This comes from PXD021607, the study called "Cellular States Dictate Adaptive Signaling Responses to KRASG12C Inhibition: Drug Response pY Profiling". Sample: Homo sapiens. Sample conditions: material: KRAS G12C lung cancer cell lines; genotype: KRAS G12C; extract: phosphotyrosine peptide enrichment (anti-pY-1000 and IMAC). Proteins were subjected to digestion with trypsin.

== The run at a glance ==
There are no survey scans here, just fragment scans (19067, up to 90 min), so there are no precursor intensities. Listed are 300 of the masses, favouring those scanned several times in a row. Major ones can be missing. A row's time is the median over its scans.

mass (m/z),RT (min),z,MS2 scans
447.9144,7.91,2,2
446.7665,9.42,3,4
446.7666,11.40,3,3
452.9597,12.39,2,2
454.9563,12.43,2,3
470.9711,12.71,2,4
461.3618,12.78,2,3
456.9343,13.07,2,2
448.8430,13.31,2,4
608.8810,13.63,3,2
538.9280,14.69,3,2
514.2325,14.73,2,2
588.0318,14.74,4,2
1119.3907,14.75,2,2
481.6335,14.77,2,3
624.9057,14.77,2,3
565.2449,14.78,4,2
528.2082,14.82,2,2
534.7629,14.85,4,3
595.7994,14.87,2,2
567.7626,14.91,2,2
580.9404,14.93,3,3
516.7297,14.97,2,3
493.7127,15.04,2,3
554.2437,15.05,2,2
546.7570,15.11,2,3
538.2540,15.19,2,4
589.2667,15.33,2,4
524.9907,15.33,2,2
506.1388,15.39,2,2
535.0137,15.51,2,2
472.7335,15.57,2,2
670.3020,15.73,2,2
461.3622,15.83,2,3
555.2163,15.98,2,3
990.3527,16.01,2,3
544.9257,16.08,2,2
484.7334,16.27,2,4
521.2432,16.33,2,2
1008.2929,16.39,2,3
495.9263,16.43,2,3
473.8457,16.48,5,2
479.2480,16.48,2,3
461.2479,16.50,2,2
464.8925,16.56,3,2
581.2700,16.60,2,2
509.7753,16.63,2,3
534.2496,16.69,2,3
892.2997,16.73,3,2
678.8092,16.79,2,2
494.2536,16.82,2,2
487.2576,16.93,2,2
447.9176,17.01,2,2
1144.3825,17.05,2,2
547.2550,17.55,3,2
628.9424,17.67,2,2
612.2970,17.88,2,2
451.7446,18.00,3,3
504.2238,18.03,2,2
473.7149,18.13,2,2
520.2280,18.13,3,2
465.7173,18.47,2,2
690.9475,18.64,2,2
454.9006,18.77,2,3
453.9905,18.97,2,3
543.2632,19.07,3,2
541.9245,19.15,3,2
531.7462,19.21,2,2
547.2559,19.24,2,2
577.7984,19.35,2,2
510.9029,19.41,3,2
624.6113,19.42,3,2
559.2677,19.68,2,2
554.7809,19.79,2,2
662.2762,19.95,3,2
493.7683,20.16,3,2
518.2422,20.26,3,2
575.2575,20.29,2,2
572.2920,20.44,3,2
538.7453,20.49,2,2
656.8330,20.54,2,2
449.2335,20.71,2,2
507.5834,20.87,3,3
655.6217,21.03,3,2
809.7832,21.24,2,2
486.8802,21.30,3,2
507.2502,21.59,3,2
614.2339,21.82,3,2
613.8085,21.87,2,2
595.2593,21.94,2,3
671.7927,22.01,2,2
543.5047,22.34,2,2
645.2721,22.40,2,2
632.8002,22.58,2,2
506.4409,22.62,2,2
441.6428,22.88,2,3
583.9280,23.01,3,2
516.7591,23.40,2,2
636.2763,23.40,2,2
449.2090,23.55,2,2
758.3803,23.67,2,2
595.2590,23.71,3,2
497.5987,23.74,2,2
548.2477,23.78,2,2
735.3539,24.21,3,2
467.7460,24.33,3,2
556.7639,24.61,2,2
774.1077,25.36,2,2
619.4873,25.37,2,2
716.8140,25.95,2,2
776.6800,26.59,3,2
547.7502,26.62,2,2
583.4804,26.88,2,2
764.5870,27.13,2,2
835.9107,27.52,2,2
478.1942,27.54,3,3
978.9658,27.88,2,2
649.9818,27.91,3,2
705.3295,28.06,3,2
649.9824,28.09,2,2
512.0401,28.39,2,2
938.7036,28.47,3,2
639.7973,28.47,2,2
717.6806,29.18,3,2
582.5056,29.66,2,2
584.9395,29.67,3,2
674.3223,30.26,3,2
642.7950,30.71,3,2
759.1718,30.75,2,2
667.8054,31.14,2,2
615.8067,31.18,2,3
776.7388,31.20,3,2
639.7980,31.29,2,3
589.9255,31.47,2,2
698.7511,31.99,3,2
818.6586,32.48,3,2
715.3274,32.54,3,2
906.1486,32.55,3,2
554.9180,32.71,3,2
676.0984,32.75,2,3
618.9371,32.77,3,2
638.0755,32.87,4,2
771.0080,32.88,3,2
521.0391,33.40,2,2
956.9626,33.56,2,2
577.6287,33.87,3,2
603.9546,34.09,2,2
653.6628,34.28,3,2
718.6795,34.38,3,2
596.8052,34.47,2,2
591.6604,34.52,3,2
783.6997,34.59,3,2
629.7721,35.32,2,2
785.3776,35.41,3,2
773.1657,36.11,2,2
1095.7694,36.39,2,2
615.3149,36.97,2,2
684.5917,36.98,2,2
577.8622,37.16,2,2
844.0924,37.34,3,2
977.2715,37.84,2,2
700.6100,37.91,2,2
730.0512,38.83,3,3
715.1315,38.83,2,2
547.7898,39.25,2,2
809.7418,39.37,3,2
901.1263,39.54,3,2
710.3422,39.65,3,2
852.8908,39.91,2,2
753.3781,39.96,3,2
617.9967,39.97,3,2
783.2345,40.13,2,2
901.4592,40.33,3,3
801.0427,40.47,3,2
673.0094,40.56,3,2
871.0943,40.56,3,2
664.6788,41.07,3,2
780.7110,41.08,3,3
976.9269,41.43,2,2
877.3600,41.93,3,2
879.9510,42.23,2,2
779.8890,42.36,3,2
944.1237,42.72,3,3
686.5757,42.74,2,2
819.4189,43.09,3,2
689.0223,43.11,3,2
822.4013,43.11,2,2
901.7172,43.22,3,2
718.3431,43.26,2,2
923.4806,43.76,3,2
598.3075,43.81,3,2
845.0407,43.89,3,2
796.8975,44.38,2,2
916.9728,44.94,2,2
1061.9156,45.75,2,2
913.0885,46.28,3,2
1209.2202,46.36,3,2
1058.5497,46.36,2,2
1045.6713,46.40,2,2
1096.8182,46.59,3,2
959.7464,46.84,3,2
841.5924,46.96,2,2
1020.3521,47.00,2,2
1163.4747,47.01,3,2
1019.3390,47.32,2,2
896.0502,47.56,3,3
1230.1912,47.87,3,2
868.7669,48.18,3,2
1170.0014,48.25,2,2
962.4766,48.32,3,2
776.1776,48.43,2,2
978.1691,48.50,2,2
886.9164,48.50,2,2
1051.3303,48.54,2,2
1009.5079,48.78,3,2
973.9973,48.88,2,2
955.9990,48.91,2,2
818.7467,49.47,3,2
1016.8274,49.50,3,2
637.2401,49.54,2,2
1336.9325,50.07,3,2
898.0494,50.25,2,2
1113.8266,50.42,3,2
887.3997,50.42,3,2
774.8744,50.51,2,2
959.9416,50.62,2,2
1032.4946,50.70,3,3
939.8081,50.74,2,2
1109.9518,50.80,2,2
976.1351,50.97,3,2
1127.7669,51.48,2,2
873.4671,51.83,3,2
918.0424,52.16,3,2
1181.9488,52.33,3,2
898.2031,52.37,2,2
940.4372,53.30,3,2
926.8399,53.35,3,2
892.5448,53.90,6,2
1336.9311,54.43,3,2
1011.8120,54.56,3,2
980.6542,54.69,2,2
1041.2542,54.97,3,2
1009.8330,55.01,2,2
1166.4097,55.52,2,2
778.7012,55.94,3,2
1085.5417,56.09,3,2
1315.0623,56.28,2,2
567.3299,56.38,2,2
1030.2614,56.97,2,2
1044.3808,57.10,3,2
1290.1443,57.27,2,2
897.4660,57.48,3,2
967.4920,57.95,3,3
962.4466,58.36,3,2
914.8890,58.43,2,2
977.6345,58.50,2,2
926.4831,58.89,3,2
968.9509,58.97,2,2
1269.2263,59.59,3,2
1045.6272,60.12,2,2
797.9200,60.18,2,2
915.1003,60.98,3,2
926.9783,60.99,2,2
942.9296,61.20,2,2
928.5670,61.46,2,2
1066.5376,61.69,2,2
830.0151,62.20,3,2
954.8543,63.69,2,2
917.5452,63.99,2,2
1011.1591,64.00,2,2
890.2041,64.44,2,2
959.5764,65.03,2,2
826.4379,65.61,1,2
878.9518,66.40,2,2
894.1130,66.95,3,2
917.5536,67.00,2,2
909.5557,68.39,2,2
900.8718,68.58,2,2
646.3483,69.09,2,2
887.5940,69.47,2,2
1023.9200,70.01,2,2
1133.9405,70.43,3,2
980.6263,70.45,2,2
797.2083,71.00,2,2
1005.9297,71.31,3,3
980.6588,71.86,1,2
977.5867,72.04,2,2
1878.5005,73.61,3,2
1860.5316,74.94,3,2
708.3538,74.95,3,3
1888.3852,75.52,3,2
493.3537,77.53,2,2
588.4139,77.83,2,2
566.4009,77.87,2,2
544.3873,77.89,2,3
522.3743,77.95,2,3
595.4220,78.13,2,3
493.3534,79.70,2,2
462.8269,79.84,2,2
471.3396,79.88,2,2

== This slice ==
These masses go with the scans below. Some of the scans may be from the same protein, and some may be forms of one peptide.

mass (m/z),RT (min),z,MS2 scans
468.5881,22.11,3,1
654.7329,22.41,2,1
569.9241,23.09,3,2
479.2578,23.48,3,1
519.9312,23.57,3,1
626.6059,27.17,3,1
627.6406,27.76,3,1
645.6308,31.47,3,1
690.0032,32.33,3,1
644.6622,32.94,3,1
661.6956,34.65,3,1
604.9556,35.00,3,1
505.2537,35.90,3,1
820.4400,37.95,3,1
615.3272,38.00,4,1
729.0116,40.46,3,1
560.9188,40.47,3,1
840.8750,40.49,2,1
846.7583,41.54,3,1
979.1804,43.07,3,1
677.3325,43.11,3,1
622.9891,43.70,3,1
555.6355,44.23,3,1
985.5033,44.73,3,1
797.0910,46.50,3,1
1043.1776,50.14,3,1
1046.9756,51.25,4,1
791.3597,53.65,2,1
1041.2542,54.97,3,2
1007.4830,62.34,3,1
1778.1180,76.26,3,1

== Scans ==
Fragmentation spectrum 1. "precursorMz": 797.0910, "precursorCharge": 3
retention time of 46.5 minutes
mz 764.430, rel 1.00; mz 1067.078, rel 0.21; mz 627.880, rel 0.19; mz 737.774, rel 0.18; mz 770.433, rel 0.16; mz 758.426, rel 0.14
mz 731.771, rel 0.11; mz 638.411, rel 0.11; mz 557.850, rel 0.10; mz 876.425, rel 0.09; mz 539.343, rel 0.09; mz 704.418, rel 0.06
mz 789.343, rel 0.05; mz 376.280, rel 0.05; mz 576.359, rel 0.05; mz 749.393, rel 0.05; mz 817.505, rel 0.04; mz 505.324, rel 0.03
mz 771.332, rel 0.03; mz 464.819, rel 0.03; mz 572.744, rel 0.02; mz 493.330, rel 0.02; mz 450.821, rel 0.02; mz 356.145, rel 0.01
Annotation:
m/z 376.28: y1
m/z 539.34: y2
m/z 638.41: y3
m/z 464.82: b4^2
m/z 493.33: b5^2
m/z 557.85: b6^2
m/z 876.43: b11^2
m/z 627.88: b8-H3PO4^2
m/z 749.39: b9-H3PO4^2
m/z 764.43: parent-H3PO4^3
Call: (tmt)-VEK(tmt)IGEGT(ph)Y(ph)GVVYK(tmt)
Est. probability: 0.99

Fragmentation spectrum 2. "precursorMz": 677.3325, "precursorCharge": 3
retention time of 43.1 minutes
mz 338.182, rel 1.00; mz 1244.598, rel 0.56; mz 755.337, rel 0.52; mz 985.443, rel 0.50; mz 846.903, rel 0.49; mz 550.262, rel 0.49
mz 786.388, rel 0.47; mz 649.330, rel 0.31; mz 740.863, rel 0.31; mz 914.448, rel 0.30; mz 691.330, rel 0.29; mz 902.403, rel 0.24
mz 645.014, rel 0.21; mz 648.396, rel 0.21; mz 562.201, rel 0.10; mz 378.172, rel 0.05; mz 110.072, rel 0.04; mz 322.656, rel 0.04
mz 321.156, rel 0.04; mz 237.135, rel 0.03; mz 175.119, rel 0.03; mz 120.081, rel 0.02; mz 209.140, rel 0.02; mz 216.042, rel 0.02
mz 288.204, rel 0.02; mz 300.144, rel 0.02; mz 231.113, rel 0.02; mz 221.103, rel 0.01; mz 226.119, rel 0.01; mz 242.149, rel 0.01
Annotation:
m/z 175.12: y1
m/z 338.18: y2
m/z 550.26: y4
m/z 649.33: y5
m/z 786.39: y6
m/z 914.45: y7
m/z 755.34: b4
m/z 902.40: b5
m/z 1244.60: b8
m/z 691.33: b9^2
m/z 740.86: b10^2
m/z 846.90: b12^2
m/z 321.16: y2-NH3
m/z 985.44: b6-H2O
m/z 209.14: int(HV-CO)
m/z 226.12: int(PQ)
m/z 237.14: int(HV)
m/z 242.15: int(LQ)
m/z 110.07: H immonium
m/z 120.08: F immonium
m/z 216.04: Y(ph) immonium
Call: (tmt)-Y(ph)GPQFTLQHVPDYR
Est. probability: 0.99

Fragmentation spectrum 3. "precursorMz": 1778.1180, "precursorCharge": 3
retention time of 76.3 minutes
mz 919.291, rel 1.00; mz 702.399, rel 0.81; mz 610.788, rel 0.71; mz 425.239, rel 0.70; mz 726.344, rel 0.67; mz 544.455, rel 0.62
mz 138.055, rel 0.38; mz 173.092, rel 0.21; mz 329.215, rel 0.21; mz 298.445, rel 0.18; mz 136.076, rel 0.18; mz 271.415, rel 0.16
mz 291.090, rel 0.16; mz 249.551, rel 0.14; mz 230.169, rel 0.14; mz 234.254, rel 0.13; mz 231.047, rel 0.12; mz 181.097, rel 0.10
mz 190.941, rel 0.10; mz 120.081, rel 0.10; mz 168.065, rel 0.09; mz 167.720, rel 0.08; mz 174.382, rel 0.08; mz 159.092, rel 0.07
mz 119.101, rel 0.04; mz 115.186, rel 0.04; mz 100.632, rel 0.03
Annotation: no ion series assigned
Call: no reliable match

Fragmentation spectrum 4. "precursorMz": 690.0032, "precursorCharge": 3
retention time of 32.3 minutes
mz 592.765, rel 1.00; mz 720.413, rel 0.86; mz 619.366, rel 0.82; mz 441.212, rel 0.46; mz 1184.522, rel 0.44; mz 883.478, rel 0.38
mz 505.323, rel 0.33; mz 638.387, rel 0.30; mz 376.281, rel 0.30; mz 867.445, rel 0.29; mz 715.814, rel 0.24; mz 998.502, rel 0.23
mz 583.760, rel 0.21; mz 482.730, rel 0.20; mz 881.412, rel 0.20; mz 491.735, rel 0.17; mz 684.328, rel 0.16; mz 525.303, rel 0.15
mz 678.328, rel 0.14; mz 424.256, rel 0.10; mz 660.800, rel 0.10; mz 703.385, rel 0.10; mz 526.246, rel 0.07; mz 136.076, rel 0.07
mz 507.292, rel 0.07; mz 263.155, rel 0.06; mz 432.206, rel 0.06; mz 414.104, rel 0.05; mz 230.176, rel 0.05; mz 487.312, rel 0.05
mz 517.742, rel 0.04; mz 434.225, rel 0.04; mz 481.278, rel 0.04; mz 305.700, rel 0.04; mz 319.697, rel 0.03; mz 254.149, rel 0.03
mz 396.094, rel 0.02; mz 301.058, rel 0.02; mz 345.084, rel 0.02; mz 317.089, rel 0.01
Annotation:
m/z 376.28: y1
m/z 505.32: y2
m/z 619.37: y3
m/z 720.41: y4
m/z 883.48: y5
m/z 998.50: y6
m/z 424.26: b2
m/z 525.30: b3
m/z 263.16: b3^2
m/z 638.39: b4
m/z 319.70: b4^2
m/z 881.41: b5
m/z 441.21: b5^2
m/z 491.74: b6^2
m/z 1184.52: b8
m/z 592.77: b8^2
m/z 487.31: y2-H2O
m/z 703.39: y4-NH3
m/z 507.29: b3-H2O
m/z 254.15: b3-H2O^2
m/z 432.21: b5-H2O^2
m/z 482.73: b6-H2O^2
m/z 526.25: b7-H2O^2
m/z 583.76: b8-H2O^2
m/z 715.81: b10-H2O^2
m/z 136.08: Y immonium
Call: (tmt)-GHTLY(ph)TSDYTNEK(tmt) picked at isotope +1
Est. probability: 0.99

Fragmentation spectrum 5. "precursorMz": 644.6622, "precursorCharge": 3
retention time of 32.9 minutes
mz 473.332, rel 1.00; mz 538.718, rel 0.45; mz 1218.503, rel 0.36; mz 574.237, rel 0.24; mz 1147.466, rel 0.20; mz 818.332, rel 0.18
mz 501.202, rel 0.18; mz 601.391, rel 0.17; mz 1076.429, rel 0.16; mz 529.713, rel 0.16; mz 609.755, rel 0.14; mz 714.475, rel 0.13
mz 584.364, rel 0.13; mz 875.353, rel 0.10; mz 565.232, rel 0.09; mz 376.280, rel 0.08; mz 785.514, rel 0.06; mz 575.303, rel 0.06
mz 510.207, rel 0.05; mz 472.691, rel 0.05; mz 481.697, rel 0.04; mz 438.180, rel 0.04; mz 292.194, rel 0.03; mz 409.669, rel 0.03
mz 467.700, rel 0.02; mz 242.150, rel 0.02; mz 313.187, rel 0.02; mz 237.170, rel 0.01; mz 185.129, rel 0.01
Annotation:
m/z 376.28: y1
m/z 473.33: y2
m/z 237.17: y2^2
m/z 601.39: y3
m/z 714.48: y4
m/z 785.51: y5
m/z 575.30: b5
m/z 818.33: b6
m/z 875.35: b7
m/z 1076.43: b10
m/z 1147.47: b11
m/z 1218.50: b12
m/z 584.36: y3-NH3
m/z 185.13: int(AL)
m/z 242.15: int(LQ)
m/z 313.19: int(ALQ)
Call: (tmt)-GSSGGY(ph)GSGGAALQPK(tmt)
Est. probability: 0.99

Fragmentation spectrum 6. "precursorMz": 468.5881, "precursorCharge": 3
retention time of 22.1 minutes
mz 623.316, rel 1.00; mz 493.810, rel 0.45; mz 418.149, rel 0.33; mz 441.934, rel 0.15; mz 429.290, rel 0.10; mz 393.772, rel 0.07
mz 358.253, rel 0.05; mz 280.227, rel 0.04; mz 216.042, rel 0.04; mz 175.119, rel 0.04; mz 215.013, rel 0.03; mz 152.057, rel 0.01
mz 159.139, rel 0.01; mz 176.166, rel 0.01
Annotation:
m/z 175.12: y1
m/z 418.15: y2
m/z 358.25: b2^2
m/z 393.77: b3^2
m/z 429.29: b4^2
m/z 493.81: b5^2
m/z 216.04: Y(ph) immonium
Call: (tmt)-K(tmt)QAAEY(ph)R
Est. probability: 0.98

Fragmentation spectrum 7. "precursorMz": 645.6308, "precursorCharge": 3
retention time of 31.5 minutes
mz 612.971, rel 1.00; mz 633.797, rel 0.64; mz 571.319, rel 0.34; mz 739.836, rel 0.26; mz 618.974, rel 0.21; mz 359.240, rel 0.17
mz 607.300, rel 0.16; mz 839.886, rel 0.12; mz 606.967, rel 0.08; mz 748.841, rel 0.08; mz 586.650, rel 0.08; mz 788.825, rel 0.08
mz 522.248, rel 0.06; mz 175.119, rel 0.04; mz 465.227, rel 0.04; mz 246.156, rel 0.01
Annotation:
m/z 175.12: y1
m/z 246.16: y2
m/z 359.24: y3
m/z 571.32: y5
m/z 465.23: b5^2
m/z 522.25: b7^2
m/z 788.83: b12^2
m/z 633.80: b10-H3PO4^2
m/z 739.84: b12-H3PO4^2
m/z 612.97: parent-H3PO4^3
Call: (tmt)-Y(ph)RSVNGGPGS(ph)PDLAR
Est. probability: 0.70
Not ruled out: (tmt)-YRS(ph)VNGGPGS(ph)PDLAR 0.15
The fragments leave the site open.

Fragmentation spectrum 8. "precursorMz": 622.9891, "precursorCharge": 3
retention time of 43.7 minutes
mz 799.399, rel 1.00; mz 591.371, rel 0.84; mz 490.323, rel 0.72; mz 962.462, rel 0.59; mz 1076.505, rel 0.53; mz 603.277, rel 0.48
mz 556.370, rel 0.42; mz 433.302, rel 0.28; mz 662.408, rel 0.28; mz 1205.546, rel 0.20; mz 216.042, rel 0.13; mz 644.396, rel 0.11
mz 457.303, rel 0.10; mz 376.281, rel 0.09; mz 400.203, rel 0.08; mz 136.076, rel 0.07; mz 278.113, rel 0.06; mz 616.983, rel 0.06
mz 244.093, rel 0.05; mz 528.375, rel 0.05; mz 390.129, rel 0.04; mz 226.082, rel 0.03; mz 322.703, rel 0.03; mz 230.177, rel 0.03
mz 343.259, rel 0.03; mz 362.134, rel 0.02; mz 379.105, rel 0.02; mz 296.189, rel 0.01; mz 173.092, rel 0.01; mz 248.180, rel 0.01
Annotation:
m/z 376.28: y1
m/z 433.30: y2
m/z 490.32: y3
m/z 591.37: y4
m/z 296.19: y4^2
m/z 662.41: y5
m/z 343.26: b1
m/z 457.30: b2
m/z 556.37: b3
m/z 799.40: b4
m/z 962.46: b5
m/z 1076.51: b6
m/z 1205.55: b7
m/z 644.40: y5-H2O
m/z 322.70: y5-H2O^2
m/z 528.38: a3
m/z 616.98: parent-H2O^3
m/z 173.09: int(AT)
m/z 226.08: int(NE-H2O)
m/z 244.09: int(NE)
m/z 278.11: int(YN)
m/z 136.08: Y immonium
m/z 216.04: Y(ph) immonium
Call: (tmt)-INVY(ph)YNEATGGK(tmt)
Est. probability: 0.99

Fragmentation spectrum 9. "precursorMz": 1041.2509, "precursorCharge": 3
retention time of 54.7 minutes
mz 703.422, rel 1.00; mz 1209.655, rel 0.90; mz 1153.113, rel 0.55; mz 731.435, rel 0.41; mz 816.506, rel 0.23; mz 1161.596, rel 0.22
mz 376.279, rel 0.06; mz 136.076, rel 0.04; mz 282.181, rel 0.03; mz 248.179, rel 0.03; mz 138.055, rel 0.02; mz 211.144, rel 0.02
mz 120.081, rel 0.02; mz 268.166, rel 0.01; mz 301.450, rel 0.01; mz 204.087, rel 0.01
Annotation:
m/z 376.28: y1
m/z 703.42: y4
m/z 816.51: y5
m/z 731.44: b9^2
m/z 1153.11: b15^2
m/z 1209.66: b16^2
m/z 211.14: int(LP)
m/z 136.08: Y immonium
Call: (tmt)-SLTETELTK(tmt)PNY(ph)LYLLPTEK(tmt) picked at isotope +1
Est. probability: 0.35
Not ruled out: (tmt)-SLTETELTK(tmt)PNYLY(ph)LLPTEK(tmt) picked at isotope +1 0.25
The fragments leave the site open.

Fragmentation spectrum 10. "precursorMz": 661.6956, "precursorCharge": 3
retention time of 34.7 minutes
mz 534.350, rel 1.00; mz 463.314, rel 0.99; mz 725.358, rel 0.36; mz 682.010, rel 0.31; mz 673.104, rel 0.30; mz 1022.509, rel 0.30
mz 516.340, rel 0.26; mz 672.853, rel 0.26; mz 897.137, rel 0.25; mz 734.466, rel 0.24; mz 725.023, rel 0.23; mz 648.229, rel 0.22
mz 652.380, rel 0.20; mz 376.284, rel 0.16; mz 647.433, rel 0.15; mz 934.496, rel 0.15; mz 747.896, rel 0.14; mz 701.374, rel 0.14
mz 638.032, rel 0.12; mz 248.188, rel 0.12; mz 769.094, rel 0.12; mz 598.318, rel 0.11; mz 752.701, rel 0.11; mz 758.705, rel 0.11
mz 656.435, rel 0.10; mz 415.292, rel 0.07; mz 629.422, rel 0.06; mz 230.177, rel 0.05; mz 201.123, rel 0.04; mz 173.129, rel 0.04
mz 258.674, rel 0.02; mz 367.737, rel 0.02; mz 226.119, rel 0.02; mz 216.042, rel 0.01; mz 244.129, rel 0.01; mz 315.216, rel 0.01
Annotation:
m/z 376.28: y1
m/z 463.31: y2
m/z 534.35: y3
m/z 647.43: y4
m/z 734.47: y5
m/z 367.74: y5^2
m/z 516.34: y3-H2O
m/z 258.67: y3-H2O^2
m/z 629.42: y4-H2O
m/z 315.22: y4-H2O^2
m/z 173.13: int(SL-CO)
m/z 201.12: int(SL)
m/z 598.32: int(PALC(cam)R)
Call: (tmt)-M(ox)TPALC(cam)RSSSLASK(tmt)
Est. probability: 0.40

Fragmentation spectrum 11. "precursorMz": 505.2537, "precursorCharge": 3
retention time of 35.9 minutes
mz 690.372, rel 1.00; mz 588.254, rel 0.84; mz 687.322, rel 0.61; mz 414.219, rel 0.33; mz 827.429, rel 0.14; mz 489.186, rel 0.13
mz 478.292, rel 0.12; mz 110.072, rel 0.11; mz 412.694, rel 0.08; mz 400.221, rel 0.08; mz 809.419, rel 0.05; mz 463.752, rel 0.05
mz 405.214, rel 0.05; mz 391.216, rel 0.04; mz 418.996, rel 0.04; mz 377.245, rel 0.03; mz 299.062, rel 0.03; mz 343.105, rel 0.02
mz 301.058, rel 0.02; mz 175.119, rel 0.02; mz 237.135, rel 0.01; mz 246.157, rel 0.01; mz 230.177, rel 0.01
Annotation:
m/z 175.12: y1
m/z 246.16: y2
m/z 489.19: y3
m/z 588.25: y4
m/z 687.32: y5
m/z 412.69: y6^2
m/z 377.25: b1
m/z 478.29: b2
m/z 690.37: b4
m/z 827.43: b5
m/z 414.22: b5^2
m/z 463.75: b6^2
m/z 809.42: b5-H2O
m/z 405.21: b5-H2O^2
m/z 237.14: int(HV)
m/z 343.11: int(VY(ph))
m/z 110.07: H immonium
Call: (tmt)-FTPDHVVY(ph)AR
Est. probability: 0.99

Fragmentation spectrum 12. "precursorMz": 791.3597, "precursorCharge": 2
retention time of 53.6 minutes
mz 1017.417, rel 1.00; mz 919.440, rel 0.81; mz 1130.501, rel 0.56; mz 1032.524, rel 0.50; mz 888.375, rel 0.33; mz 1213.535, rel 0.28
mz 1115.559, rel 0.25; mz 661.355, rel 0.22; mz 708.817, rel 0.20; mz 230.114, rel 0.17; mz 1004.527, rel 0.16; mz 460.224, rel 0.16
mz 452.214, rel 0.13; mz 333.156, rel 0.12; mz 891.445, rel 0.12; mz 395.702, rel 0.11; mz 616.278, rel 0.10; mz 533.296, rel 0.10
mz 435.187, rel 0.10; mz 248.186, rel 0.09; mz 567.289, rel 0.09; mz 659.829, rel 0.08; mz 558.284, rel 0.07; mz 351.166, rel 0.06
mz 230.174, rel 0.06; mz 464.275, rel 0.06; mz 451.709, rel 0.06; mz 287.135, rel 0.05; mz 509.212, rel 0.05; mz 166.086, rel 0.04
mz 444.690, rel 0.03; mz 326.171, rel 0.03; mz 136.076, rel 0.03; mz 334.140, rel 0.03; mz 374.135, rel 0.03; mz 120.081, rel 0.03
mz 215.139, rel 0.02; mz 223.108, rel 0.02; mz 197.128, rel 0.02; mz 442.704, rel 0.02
Annotation:
m/z 166.09: y1
m/z 223.11: y2
m/z 351.17: y3
m/z 452.21: y4
m/z 464.28: b2
m/z 888.38: b5
m/z 1017.42: b6
m/z 1130.50: b7
m/z 333.16: y3-H2O
m/z 334.14: y3-NH3
m/z 435.19: y4-NH3
m/z 533.30: b3-H3PO4
m/z 661.36: b4-H3PO4
m/z 919.44: b6-H3PO4
m/z 1032.52: b7-H3PO4
m/z 1213.54: b8-H2O
m/z 197.13: int(IT-H2O)
m/z 215.14: int(IT)
m/z 230.11: int(TQ)
m/z 287.14: int(TQG)
m/z 120.08: F immonium
m/z 136.08: Y immonium
Call: (tmt)-AYS(ph)QEEITQGF
Est. probability: 0.99

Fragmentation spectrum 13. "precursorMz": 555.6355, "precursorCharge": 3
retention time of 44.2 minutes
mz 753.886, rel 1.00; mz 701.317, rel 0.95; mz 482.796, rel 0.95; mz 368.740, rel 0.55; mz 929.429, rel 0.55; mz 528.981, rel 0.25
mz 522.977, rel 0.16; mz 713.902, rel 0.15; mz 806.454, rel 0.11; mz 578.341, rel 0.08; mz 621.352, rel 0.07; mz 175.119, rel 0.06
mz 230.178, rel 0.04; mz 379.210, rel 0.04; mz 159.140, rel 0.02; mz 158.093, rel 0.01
Annotation:
m/z 175.12: y1
m/z 379.21: y3
m/z 368.74: y4^2
m/z 482.80: y6^2
m/z 701.32: b3
m/z 929.43: b5
m/z 158.09: y1-NH3
m/z 522.98: parent-H3PO4^3
Call: (tmt)-Y(ph)IDLDK(tmt)GFR
Est. probability: 0.90

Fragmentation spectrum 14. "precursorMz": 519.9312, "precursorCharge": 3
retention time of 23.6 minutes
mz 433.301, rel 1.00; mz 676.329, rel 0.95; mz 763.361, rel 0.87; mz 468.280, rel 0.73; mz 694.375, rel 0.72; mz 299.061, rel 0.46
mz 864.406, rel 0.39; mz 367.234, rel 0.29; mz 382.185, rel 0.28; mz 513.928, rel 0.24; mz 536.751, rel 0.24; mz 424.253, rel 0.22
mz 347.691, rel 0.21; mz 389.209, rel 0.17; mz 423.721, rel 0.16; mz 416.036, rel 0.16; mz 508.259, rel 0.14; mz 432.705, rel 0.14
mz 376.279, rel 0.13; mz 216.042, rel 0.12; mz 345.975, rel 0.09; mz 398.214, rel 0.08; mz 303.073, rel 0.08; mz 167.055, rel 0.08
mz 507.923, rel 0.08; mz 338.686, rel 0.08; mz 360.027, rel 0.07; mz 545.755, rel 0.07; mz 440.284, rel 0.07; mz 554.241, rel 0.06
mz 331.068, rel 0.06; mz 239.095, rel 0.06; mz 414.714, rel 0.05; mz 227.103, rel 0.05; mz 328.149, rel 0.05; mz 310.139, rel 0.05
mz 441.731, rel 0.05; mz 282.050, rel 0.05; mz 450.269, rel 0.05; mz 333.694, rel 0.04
Annotation:
m/z 376.28: y1
m/z 433.30: y2
m/z 676.33: y3
m/z 763.36: y4
m/z 382.19: y4^2
m/z 864.41: y5
m/z 432.71: y5^2
m/z 545.76: y7^2
m/z 367.23: b1
m/z 468.28: b2
m/z 694.38: b4
m/z 347.69: b4^2
m/z 398.21: b5^2
m/z 441.73: b6^2
m/z 536.75: y7-H2O^2
m/z 450.27: b2-H2O
m/z 338.69: b4-H2O^2
m/z 389.21: b5-H2O^2
m/z 554.24: b7-H2O^2
m/z 440.28: a2
m/z 513.93: parent-H2O^3
m/z 227.10: int(PE)
m/z 303.07: int(SY(ph)-CO)
m/z 310.14: int(TPE-H2O)
m/z 328.15: int(TPE)
m/z 331.07: int(SY(ph))
m/z 216.04: Y(ph) immonium
Call: (tmt)-HTPETSY(ph)GK(tmt)
Est. probability: 0.99

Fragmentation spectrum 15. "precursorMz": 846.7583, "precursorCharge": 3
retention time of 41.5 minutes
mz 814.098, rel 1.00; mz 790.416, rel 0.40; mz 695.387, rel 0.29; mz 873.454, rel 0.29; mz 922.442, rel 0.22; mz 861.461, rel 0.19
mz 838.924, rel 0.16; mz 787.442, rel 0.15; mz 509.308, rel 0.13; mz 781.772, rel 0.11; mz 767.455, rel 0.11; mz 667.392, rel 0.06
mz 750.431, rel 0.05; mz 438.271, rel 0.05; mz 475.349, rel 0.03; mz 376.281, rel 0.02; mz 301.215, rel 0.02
Annotation:
m/z 376.28: y1
m/z 475.35: y2
m/z 767.46: y4
m/z 790.42: y8^2
m/z 922.44: y10^2
m/z 301.22: b1
m/z 438.27: b2
m/z 509.31: b3
m/z 695.39: b4
m/z 750.43: y4-NH3
m/z 873.45: y10-H3PO4^2
m/z 861.46: b6-H3PO4
m/z 667.39: a4
m/z 814.10: parent-H3PO4^3
Call: (tmt)-AHAWPS(ph)PY(ph)K(tmt)DYEVK(tmt)
Est. probability: 0.95

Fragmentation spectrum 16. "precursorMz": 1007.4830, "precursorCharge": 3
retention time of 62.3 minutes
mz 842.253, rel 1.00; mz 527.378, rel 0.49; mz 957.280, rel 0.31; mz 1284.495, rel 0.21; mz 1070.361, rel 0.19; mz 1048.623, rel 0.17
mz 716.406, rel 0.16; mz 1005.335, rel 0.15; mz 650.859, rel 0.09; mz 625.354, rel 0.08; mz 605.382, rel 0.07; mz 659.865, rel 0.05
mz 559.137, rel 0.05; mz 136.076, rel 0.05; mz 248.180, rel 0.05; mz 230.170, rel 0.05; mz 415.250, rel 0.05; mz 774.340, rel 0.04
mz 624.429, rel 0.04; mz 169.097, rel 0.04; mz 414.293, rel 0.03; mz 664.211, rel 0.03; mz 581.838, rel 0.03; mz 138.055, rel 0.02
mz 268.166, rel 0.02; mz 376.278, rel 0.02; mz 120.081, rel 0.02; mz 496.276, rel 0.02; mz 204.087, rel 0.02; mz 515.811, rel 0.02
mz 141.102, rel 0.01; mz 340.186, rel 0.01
Annotation:
m/z 559.14: y3
m/z 842.25: y6
m/z 957.28: y7
m/z 1070.36: y8
m/z 1284.50: y10
m/z 414.29: b2
m/z 527.38: b3
m/z 624.43: b4
m/z 1048.62: b8
m/z 664.21: int(PGEHY(ph))
m/z 136.08: Y immonium
m/z 230.17: intact tag
Call: (tmt)-LALPPPTENSSLSSITLLDPGEHY(ph)C(cam)
Est. probability: 0.90

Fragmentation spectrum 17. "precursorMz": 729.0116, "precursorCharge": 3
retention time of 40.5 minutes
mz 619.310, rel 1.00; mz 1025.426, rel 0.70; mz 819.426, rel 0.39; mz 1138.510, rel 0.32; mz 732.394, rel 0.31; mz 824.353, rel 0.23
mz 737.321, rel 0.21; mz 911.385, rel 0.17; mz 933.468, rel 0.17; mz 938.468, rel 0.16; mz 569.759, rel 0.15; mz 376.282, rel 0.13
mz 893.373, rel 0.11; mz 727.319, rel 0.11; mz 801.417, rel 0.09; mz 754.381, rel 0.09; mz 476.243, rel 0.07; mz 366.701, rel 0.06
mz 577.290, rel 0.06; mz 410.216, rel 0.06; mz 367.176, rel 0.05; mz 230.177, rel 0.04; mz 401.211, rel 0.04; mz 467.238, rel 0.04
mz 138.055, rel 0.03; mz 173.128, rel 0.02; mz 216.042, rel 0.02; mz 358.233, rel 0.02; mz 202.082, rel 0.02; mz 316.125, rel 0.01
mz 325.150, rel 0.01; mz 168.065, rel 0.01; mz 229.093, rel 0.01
Annotation:
m/z 376.28: y1
m/z 619.31: y2
m/z 732.39: y3
m/z 366.70: y3^2
m/z 819.43: y4
m/z 410.22: y4^2
m/z 933.47: y5
m/z 467.24: y5^2
m/z 476.24: b2
m/z 577.29: b3
m/z 737.32: b4
m/z 824.35: b5
m/z 911.39: b6
m/z 1025.43: b7
m/z 1138.51: b8
m/z 801.42: y4-H2O
m/z 401.21: y4-H2O^2
m/z 893.37: b6-H2O
m/z 202.08: int(SN)
m/z 229.09: int(NN)
m/z 316.13: int(NNS)
m/z 216.04: Y(ph) immonium
Call: (tmt)-MDTC(cam)SSNLNNSIY(ph)K(tmt)
Est. probability: 0.99

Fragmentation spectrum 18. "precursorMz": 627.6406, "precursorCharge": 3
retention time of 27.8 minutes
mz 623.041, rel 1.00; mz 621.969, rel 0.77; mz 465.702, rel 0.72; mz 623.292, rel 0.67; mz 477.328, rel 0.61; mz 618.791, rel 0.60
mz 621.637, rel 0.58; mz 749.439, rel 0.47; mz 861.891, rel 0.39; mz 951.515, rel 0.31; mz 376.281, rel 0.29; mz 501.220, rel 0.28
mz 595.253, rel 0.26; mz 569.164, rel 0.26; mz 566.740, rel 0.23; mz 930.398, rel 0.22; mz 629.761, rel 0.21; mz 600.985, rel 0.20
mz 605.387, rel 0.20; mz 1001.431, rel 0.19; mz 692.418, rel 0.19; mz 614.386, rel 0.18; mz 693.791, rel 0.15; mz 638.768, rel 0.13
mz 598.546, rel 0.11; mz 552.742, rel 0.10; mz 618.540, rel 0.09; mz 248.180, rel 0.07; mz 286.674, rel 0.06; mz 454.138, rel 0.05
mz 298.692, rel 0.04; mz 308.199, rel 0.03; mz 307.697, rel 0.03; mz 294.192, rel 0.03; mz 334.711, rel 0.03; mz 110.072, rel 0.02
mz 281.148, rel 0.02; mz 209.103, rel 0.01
Annotation:
m/z 376.28: y1
m/z 477.33: y2
m/z 605.39: y3
m/z 692.42: y4
m/z 749.44: y5
m/z 951.52: y7
m/z 286.67: b3^2
m/z 930.40: b5
m/z 465.70: b5^2
m/z 1001.43: b6
m/z 501.22: b6^2
m/z 566.74: b7^2
m/z 595.25: b8^2
m/z 638.77: b9^2
m/z 294.19: y3-H2O^2
m/z 629.76: b9-H2O^2
m/z 693.79: b10-H2O^2
m/z 621.64: parent-H2O^3
m/z 621.97: parent-NH3^3
Call: (tmt)-ARDY(ph)DAMGSQTK(tmt)
Est. probability: 0.99

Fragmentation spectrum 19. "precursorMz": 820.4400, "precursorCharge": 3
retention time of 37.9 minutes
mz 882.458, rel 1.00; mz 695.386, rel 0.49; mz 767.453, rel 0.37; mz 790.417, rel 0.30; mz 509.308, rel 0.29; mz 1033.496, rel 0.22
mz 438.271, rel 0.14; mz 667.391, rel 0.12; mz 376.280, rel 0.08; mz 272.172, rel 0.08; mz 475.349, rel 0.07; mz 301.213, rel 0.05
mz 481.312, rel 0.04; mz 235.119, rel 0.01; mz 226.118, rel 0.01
Annotation:
m/z 376.28: y1
m/z 475.35: y2
m/z 767.45: y4
m/z 790.42: y8^2
m/z 882.46: y10^2
m/z 301.21: b1
m/z 438.27: b2
m/z 509.31: b3
m/z 695.39: b4
m/z 1033.50: b13-NH3^2
m/z 481.31: a3
m/z 667.39: a4
Call: (tmt)-AHAWPSPY(ph)K(tmt)DYEVK(tmt) picked at isotope +1
Est. probability: 0.85

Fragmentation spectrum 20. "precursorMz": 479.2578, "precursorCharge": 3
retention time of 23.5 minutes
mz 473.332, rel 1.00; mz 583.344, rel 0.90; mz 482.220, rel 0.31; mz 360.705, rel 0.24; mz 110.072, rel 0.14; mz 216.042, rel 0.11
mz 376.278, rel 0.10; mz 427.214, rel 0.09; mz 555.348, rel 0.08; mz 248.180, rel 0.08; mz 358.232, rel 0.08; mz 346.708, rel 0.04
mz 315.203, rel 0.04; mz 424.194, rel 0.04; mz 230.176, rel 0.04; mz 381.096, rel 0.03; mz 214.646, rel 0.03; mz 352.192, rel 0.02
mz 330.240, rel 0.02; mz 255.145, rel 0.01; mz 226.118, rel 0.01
Annotation:
m/z 376.28: y1
m/z 473.33: y2
m/z 427.21: y4^2
m/z 358.23: b2
m/z 583.34: b4
m/z 360.71: b5^2
m/z 482.22: b6^2
m/z 352.19: b5-NH3^2
m/z 330.24: a2
m/z 555.35: a4
m/z 226.12: int(PQ)
m/z 381.10: int(HY(ph))
m/z 110.07: H immonium
m/z 216.04: Y(ph) immonium
Call: (tmt)-GAPQHY(ph)PK(tmt)
Est. probability: 0.95

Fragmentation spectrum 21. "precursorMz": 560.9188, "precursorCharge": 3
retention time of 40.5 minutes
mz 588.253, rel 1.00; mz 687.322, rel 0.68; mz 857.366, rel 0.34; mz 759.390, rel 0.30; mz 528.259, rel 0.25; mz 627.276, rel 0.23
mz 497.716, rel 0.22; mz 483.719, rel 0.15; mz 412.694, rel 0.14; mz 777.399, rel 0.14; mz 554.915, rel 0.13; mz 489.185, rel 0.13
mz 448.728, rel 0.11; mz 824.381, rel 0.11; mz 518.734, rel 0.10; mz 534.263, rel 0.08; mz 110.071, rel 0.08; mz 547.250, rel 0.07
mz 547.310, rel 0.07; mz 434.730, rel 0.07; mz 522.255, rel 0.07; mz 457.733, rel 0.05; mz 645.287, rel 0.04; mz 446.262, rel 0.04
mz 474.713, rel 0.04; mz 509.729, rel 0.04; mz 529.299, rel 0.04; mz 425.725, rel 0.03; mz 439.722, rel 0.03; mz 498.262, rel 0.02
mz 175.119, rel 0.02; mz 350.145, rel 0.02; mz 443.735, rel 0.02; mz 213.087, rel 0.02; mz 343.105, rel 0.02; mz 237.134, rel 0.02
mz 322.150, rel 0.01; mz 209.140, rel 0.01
Compared with scan 11, this peptide measures about 167.00 Da heavier. The peaks in common include that scan's y1, y3, y4, y5 and y6^2. Moved by the same mass, divided by the ion's charge: that scan's b2 to 645.29 (b3 here), b4 to 857.37 (b5 here), b5^2 to 497.72 (b6^2 here), b6^2 to 547.25 (b7^2 here).
Annotation:
m/z 175.12: y1
m/z 489.19: y3
m/z 588.25: y4
m/z 687.32: y5
m/z 824.38: y6
m/z 412.69: y6^2
m/z 518.73: y8^2
m/z 645.29: b3
m/z 857.37: b5
m/z 497.72: b6^2
m/z 547.25: b7^2
m/z 509.73: y8-H2O^2
m/z 446.26: b2-H3PO4
m/z 547.31: b3-H3PO4
m/z 627.28: b3-H2O
m/z 759.39: b5-H3PO4
m/z 448.73: b6-H3PO4^2
m/z 498.26: b7-H3PO4^2
m/z 528.26: parent-H3PO4^3
m/z 554.92: parent-H2O^3
m/z 209.14: int(HV-CO)
m/z 213.09: int(PD)
m/z 237.13: int(HV)
m/z 343.11: int(VY(ph))
m/z 350.15: int(PDH)
m/z 110.07: H immonium
Call: (tmt)-S(ph)FTPDHVVY(ph)AR
Est. probability: 0.90
Not ruled out: (tmt)-SFT(ph)PDHVVY(ph)AR 0.10
The fragments leave the site open.

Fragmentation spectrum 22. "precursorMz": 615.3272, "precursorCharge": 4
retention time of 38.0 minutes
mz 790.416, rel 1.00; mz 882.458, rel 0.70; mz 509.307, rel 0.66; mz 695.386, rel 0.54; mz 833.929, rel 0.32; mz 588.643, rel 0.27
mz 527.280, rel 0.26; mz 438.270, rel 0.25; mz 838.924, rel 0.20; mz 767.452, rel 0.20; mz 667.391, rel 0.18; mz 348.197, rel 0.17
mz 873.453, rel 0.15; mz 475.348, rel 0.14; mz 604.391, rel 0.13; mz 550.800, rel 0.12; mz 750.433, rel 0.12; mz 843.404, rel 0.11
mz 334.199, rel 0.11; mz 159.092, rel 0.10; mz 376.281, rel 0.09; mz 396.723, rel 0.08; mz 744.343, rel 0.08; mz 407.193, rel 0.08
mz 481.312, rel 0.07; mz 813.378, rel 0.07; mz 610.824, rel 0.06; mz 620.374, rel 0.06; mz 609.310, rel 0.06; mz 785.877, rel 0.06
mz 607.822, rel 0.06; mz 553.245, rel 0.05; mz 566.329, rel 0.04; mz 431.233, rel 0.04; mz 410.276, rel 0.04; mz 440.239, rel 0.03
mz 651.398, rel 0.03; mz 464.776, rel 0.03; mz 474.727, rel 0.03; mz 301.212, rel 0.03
Relative to scan 15, this peptide measures about 79.97 Da lighter. The peaks in common include scan 15's b1, b2, b3, b4, y1, y2, y4 and y8^2. Moved by the same mass, divided by the ion's charge: scan 15's y10^2 to 882.46.
Annotation:
m/z 376.28: y1
m/z 475.35: y2
m/z 604.39: y3
m/z 767.45: y4
m/z 620.37: y6^2
m/z 790.42: y8^2
m/z 527.28: y8^3
m/z 833.93: y9^2
m/z 882.46: y10^2
m/z 588.64: y10^3
m/z 301.21: b1
m/z 438.27: b2
m/z 509.31: b3
m/z 695.39: b4
m/z 348.20: b4^2
m/z 396.72: b5^2
m/z 440.24: b6^2
m/z 750.43: y4-NH3
m/z 873.45: y10-H2O^2
m/z 431.23: b6-H2O^2
m/z 410.28: a2
m/z 481.31: a3
m/z 667.39: a4
m/z 610.82: parent-H2O^4
m/z 813.38: int(PY(ph)K(tmt)D)
m/z 159.09: W immonium
Call: (tmt)-AHAWPSPY(ph)K(tmt)DYEVK(tmt)
Est. probability: 0.90
Not ruled out: (tmt)-AHAWPS(ph)PYK(tmt)DYEVK(tmt) 0.05
The fragments leave the site open.

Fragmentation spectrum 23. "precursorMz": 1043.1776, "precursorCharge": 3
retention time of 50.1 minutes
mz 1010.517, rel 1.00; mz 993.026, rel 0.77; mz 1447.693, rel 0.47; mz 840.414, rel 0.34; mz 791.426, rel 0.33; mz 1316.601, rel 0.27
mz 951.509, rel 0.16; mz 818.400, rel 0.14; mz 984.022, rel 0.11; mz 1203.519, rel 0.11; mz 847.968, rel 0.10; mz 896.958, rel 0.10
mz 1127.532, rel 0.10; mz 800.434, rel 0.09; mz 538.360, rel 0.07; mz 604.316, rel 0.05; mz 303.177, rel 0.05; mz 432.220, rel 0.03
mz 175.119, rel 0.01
Annotation:
m/z 175.12: y1
m/z 303.18: y2
m/z 432.22: y3
m/z 818.40: y7
m/z 840.41: y12^2
m/z 896.96: y13^2
m/z 604.32: b4
m/z 1447.69: b11
m/z 951.51: b13^2
m/z 1127.53: y10-H3PO4
m/z 791.43: y12-H3PO4^2
m/z 847.97: y13-H3PO4^2
m/z 1203.52: b9-H2O
m/z 1316.60: b10-H2O
m/z 993.03: b14-H3PO4^2
Call: (tmt)-ASSESSY(ph)LSILPK(tmt)T(ph)PEGISEEQR picked at isotope +1
Est. probability: 0.85

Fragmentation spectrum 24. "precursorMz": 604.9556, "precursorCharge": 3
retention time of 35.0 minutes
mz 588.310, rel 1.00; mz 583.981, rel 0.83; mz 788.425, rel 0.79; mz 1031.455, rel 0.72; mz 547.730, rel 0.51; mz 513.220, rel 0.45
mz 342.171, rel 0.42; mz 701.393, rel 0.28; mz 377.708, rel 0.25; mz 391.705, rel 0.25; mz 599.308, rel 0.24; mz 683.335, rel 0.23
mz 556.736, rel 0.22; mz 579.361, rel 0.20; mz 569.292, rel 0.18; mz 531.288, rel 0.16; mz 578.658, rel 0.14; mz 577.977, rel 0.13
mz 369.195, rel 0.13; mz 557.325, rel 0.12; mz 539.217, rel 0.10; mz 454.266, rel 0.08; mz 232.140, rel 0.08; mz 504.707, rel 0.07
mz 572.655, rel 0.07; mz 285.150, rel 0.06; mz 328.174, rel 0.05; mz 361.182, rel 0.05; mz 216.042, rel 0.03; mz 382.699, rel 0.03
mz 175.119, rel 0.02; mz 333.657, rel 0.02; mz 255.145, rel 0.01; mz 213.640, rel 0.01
Annotation:
m/z 175.12: y1
m/z 232.14: y2
m/z 361.18: y3
m/z 531.29: y5
m/z 588.31: y6
m/z 701.39: y7
m/z 788.43: y8
m/z 1031.46: y9
m/z 454.27: b2
m/z 569.29: b3
m/z 285.15: b3^2
m/z 683.34: b4
m/z 342.17: b4^2
m/z 391.71: b5^2
m/z 513.22: b6^2
m/z 556.74: b7^2
m/z 333.66: b4-NH3^2
m/z 382.70: b5-H2O^2
m/z 504.71: b6-NH3^2
m/z 547.73: b7-H2O^2
m/z 216.04: Y(ph) immonium
Call: (tmt)-SHDNVY(ph)SLGGLEGR
Est. probability: 0.99

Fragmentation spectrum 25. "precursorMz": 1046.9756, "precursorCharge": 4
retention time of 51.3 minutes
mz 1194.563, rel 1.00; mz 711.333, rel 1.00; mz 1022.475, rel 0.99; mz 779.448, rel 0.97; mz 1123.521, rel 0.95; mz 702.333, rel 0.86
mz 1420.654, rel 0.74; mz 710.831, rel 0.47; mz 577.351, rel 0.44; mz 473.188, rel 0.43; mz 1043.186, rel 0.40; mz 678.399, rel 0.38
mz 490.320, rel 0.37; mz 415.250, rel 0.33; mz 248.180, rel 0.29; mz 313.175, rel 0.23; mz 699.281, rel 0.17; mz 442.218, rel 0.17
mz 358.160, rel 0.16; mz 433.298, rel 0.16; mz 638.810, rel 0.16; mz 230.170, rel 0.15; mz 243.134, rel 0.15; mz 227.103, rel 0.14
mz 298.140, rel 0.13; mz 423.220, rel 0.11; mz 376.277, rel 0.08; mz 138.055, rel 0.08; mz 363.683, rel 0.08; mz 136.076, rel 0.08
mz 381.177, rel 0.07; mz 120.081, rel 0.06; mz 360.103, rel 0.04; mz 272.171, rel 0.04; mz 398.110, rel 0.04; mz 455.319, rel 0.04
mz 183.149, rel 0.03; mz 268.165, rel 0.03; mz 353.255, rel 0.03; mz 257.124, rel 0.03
Annotation: no ion series assigned
Call: no reliable match

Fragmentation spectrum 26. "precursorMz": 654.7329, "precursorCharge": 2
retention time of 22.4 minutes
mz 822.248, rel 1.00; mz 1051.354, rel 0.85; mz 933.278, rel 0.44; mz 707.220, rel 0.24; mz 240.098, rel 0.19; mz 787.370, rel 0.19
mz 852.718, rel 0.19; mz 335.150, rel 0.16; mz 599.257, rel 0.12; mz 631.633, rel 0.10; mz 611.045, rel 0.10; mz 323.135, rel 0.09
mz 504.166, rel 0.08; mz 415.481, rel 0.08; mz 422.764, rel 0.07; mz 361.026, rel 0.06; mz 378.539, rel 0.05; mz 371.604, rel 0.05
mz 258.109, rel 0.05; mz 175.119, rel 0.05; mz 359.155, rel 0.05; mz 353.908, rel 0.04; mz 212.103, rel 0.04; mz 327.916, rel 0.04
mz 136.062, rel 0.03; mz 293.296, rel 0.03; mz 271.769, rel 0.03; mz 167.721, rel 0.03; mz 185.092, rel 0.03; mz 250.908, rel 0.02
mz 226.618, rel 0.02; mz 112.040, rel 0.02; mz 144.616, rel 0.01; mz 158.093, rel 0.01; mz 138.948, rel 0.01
Annotation:
m/z 175.12: y1
m/z 335.15: y2
m/z 707.22: y4
m/z 822.25: y5
m/z 1051.35: y7
m/z 258.11: b2
m/z 359.16: b3
m/z 158.09: y1-NH3
m/z 933.28: y6-NH3
m/z 240.10: b2-H2O
Call: (ac)-SQTQDY(ph)EC(cam)R
Est. probability: 0.99

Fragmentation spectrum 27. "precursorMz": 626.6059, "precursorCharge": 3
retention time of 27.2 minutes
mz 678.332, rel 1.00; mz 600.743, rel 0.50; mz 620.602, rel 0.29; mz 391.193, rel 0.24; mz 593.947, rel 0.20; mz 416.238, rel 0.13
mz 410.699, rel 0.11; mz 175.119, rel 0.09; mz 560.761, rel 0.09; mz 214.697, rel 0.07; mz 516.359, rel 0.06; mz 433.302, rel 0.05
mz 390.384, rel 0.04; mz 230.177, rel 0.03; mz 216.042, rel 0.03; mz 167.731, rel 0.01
Annotation:
m/z 175.12: y1
m/z 391.19: y3
m/z 410.70: y7^2
m/z 600.74: y9^2
m/z 416.24: b2
m/z 678.33: b4
m/z 593.95: parent-H3PO4^3
m/z 620.60: parent-H2O^3
m/z 216.04: Y(ph) immonium
Call: (tmt)-ADFDHY(ph)TGRDSER
Est. probability: 0.90

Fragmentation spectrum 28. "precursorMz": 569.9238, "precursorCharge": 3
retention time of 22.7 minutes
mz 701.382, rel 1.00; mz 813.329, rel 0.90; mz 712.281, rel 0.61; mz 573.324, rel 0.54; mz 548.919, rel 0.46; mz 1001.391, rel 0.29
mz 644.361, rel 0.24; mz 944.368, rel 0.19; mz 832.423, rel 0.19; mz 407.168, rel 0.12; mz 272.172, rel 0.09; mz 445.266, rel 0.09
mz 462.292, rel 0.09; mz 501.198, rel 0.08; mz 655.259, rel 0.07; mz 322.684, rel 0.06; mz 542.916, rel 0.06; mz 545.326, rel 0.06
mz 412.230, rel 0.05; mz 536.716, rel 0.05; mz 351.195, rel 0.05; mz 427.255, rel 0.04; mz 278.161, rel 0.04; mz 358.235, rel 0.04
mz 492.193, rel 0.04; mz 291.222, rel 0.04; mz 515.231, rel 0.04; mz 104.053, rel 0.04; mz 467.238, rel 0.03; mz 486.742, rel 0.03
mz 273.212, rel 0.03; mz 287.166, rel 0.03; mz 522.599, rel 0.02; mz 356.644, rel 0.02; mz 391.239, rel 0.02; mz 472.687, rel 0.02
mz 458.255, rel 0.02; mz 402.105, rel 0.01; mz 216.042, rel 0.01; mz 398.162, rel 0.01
Annotation: no ion series assigned
Call: none found

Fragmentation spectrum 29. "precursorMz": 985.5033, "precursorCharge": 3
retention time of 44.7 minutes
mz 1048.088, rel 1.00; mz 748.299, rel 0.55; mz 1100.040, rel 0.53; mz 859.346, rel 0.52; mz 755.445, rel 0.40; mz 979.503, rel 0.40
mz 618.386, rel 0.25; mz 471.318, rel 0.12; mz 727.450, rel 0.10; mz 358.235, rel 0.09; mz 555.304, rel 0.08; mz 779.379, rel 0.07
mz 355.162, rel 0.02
Annotation:
m/z 859.35: y7
m/z 1100.04: y17^2
m/z 779.38: y18^3
m/z 358.24: b1
m/z 471.32: b2
m/z 618.39: b3
m/z 755.45: b4
m/z 555.30: b7^2
m/z 1048.09: b14^2
m/z 727.45: a4
m/z 979.50: parent-NH3^3
m/z 355.16: int(PEQ)
Call: (tmt)-QLFHPEQLITGK(tmt)EDAANNY(ph)AR picked at isotope +1
Est. probability: 0.90

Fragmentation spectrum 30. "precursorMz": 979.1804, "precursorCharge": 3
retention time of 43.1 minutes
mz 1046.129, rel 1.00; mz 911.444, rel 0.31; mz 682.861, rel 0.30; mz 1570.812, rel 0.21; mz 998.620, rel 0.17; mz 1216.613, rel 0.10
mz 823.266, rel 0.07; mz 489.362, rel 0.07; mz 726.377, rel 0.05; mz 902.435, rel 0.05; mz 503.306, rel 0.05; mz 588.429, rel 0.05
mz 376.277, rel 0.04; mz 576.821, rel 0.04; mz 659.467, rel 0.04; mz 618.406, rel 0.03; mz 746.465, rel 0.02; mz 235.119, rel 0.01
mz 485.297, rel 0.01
Annotation:
m/z 376.28: y1
m/z 489.36: y2
m/z 618.41: y3
m/z 746.47: y4
m/z 1570.81: y11
m/z 1216.61: y19^2
m/z 503.31: b3
m/z 576.82: b9^2
m/z 682.86: b11^2
m/z 726.38: b12^2
m/z 485.30: b3-H2O
Call: (tmt)-ATTPPNQGRPDSPVY(ph)ANLQELK(tmt) picked at isotope +1
Est. probability: 0.90

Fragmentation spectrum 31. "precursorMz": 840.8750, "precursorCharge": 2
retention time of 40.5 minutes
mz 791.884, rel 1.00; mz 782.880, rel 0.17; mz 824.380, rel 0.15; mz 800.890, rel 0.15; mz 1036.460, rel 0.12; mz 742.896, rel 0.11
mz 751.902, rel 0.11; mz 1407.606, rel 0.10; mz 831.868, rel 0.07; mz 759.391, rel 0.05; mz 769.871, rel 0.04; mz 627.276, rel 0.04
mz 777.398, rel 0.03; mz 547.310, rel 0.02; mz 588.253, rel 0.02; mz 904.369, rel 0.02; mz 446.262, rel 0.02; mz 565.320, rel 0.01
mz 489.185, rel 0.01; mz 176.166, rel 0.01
The same neutral mass as scan 21, at another charge and at about the same time. Recurring here: scan 21's y3, y4 and y6.
Annotation:
m/z 489.19: y3
m/z 588.25: y4
m/z 824.38: y6
m/z 1036.46: y8
m/z 446.26: b2-H3PO4
m/z 547.31: b3-H3PO4
m/z 627.28: b3-H2O
m/z 759.39: b5-H3PO4
m/z 791.88: parent-H3PO4^2
m/z 831.87: parent-H2O^2
Call: (tmt)-S(ph)FTPDHVVY(ph)AR
Est. probability: 0.80
Not ruled out: (tmt)-SFT(ph)PDHVVY(ph)AR 0.15
The fragments leave the site open.

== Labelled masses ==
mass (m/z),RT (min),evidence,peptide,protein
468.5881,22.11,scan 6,(tmt)-K(tmt)QAAEY(ph)R,PIK3R1
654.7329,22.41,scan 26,(ac)-SQTQDY(ph)EC(cam)R,ARHGAP39
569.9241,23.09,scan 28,not assigned,-
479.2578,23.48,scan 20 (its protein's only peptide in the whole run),(tmt)-GAPQHY(ph)PK(tmt),EIF4G2 (rests on one peptide)
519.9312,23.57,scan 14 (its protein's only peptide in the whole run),(tmt)-HTPETSY(ph)GK(tmt),FCHSD2 (rests on one peptide)
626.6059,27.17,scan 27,(tmt)-ADFDHY(ph)TGRDSER,PHLDB2
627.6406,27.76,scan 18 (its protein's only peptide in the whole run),(tmt)-ARDY(ph)DAMGSQTK(tmt),RUVBL2 (rests on one peptide)
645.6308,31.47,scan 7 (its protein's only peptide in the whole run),(tmt)-Y(ph)RSVNGGPGS(ph)PDLAR (site uncertain),PCDH7 (rests on one peptide)
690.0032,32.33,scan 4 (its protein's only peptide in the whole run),(tmt)-GHTLY(ph)TSDYTNEK(tmt) picked at isotope +1,ARHGAP12 (rests on one peptide)
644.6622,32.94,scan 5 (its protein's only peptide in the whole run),(tmt)-GSSGGY(ph)GSGGAALQPK(tmt),WIPF2 (rests on one peptide)
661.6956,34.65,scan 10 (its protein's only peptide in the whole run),(tmt)-M(ox)TPALC(cam)RSSSLASK(tmt) (only a guess),"COLEC11, if the peptide is right (rests on one peptide)"
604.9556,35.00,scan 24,(tmt)-SHDNVY(ph)SLGGLEGR,PHLDB2
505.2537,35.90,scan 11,(tmt)-FTPDHVVY(ph)AR,CAVIN1
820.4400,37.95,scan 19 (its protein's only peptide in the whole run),(tmt)-AHAWPSPY(ph)K(tmt)DYEVK(tmt) picked at isotope +1,GPRC5A (rests on one peptide)
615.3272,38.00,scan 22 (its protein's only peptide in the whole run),(tmt)-AHAWPSPY(ph)K(tmt)DYEVK(tmt) (site uncertain),GPRC5A (rests on one peptide)
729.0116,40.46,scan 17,(tmt)-MDTC(cam)SSNLNNSIY(ph)K(tmt),F2R
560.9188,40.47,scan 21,(tmt)-S(ph)FTPDHVVY(ph)AR (site uncertain),CAVIN1
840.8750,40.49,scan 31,(tmt)-S(ph)FTPDHVVY(ph)AR (site uncertain),CAVIN1
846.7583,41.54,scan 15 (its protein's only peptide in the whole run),(tmt)-AHAWPS(ph)PY(ph)K(tmt)DYEVK(tmt),GPRC5A (rests on one peptide)
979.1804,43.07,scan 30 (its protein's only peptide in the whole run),(tmt)-ATTPPNQGRPDSPVY(ph)ANLQELK(tmt) picked at isotope +1,ARHGAP12 (rests on one peptide)
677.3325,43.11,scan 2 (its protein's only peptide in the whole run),(tmt)-Y(ph)GPQFTLQHVPDYR,PCDHGA8 (or a close relative) (rests on one peptide)
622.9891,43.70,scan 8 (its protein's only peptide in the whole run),(tmt)-INVY(ph)YNEATGGK(tmt),TUBB4B (rests on one peptide)
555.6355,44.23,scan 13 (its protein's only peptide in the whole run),(tmt)-Y(ph)IDLDK(tmt)GFR,MXRA8 (rests on one peptide)
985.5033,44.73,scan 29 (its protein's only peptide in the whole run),(tmt)-QLFHPEQLITGK(tmt)EDAANNY(ph)AR picked at isotope +1,TUBA1B (or a close relative) (rests on one peptide)
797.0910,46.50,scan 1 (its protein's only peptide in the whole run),(tmt)-VEK(tmt)IGEGT(ph)Y(ph)GVVYK(tmt),CDK2 (or a close relative) (rests on one peptide)
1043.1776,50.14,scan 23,(tmt)-ASSESSY(ph)LSILPK(tmt)T(ph)PEGISEEQR picked at isotope +1,PHLDB2
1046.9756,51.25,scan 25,not assigned,-
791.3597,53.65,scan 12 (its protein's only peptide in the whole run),(tmt)-AYS(ph)QEEITQGF,GPRC5A (rests on one peptide)
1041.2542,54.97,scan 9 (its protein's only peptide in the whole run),(tmt)-SLTETELTK(tmt)PNY(ph)LYLLPTEK(tmt) picked at isotope +1 (only a guess),"OSMR, if the peptide is right (rests on one peptide)"
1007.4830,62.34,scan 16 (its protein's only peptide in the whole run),(tmt)-LALPPPTENSSLSSITLLDPGEHY(ph)C(cam),OSMR (rests on one peptide)
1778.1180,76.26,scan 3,not assigned,-

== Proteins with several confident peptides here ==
- Scans 4 and 30: 2 peptides of Rho GTPase-activating protein 12 (ARHGAP12, Q8IWW6). These scans cover residues 229-250 and 351-363 of its 846 residues.
- Scans 11, 21 and 31: 2 peptides of Caveolae-associated protein 1 (CAVIN1, Q6NZI2). These scans cover residues 300-310 of its 390 residues.
- Scans 12, 15, 19 and 22: 2 peptides of Retinoic acid-induced protein 3 (GPRC5A, Q8NFJ5). These scans cover residues 299-309 and 340-353 of its 357 residues.
- Scans 23, 24 and 27: 3 peptides of Pleckstrin homology-like domain family B member 2 (PHLDB2, Q86SQ0). These scans cover residues 126-138, 157-170 and 561-583 of its 1253 residues.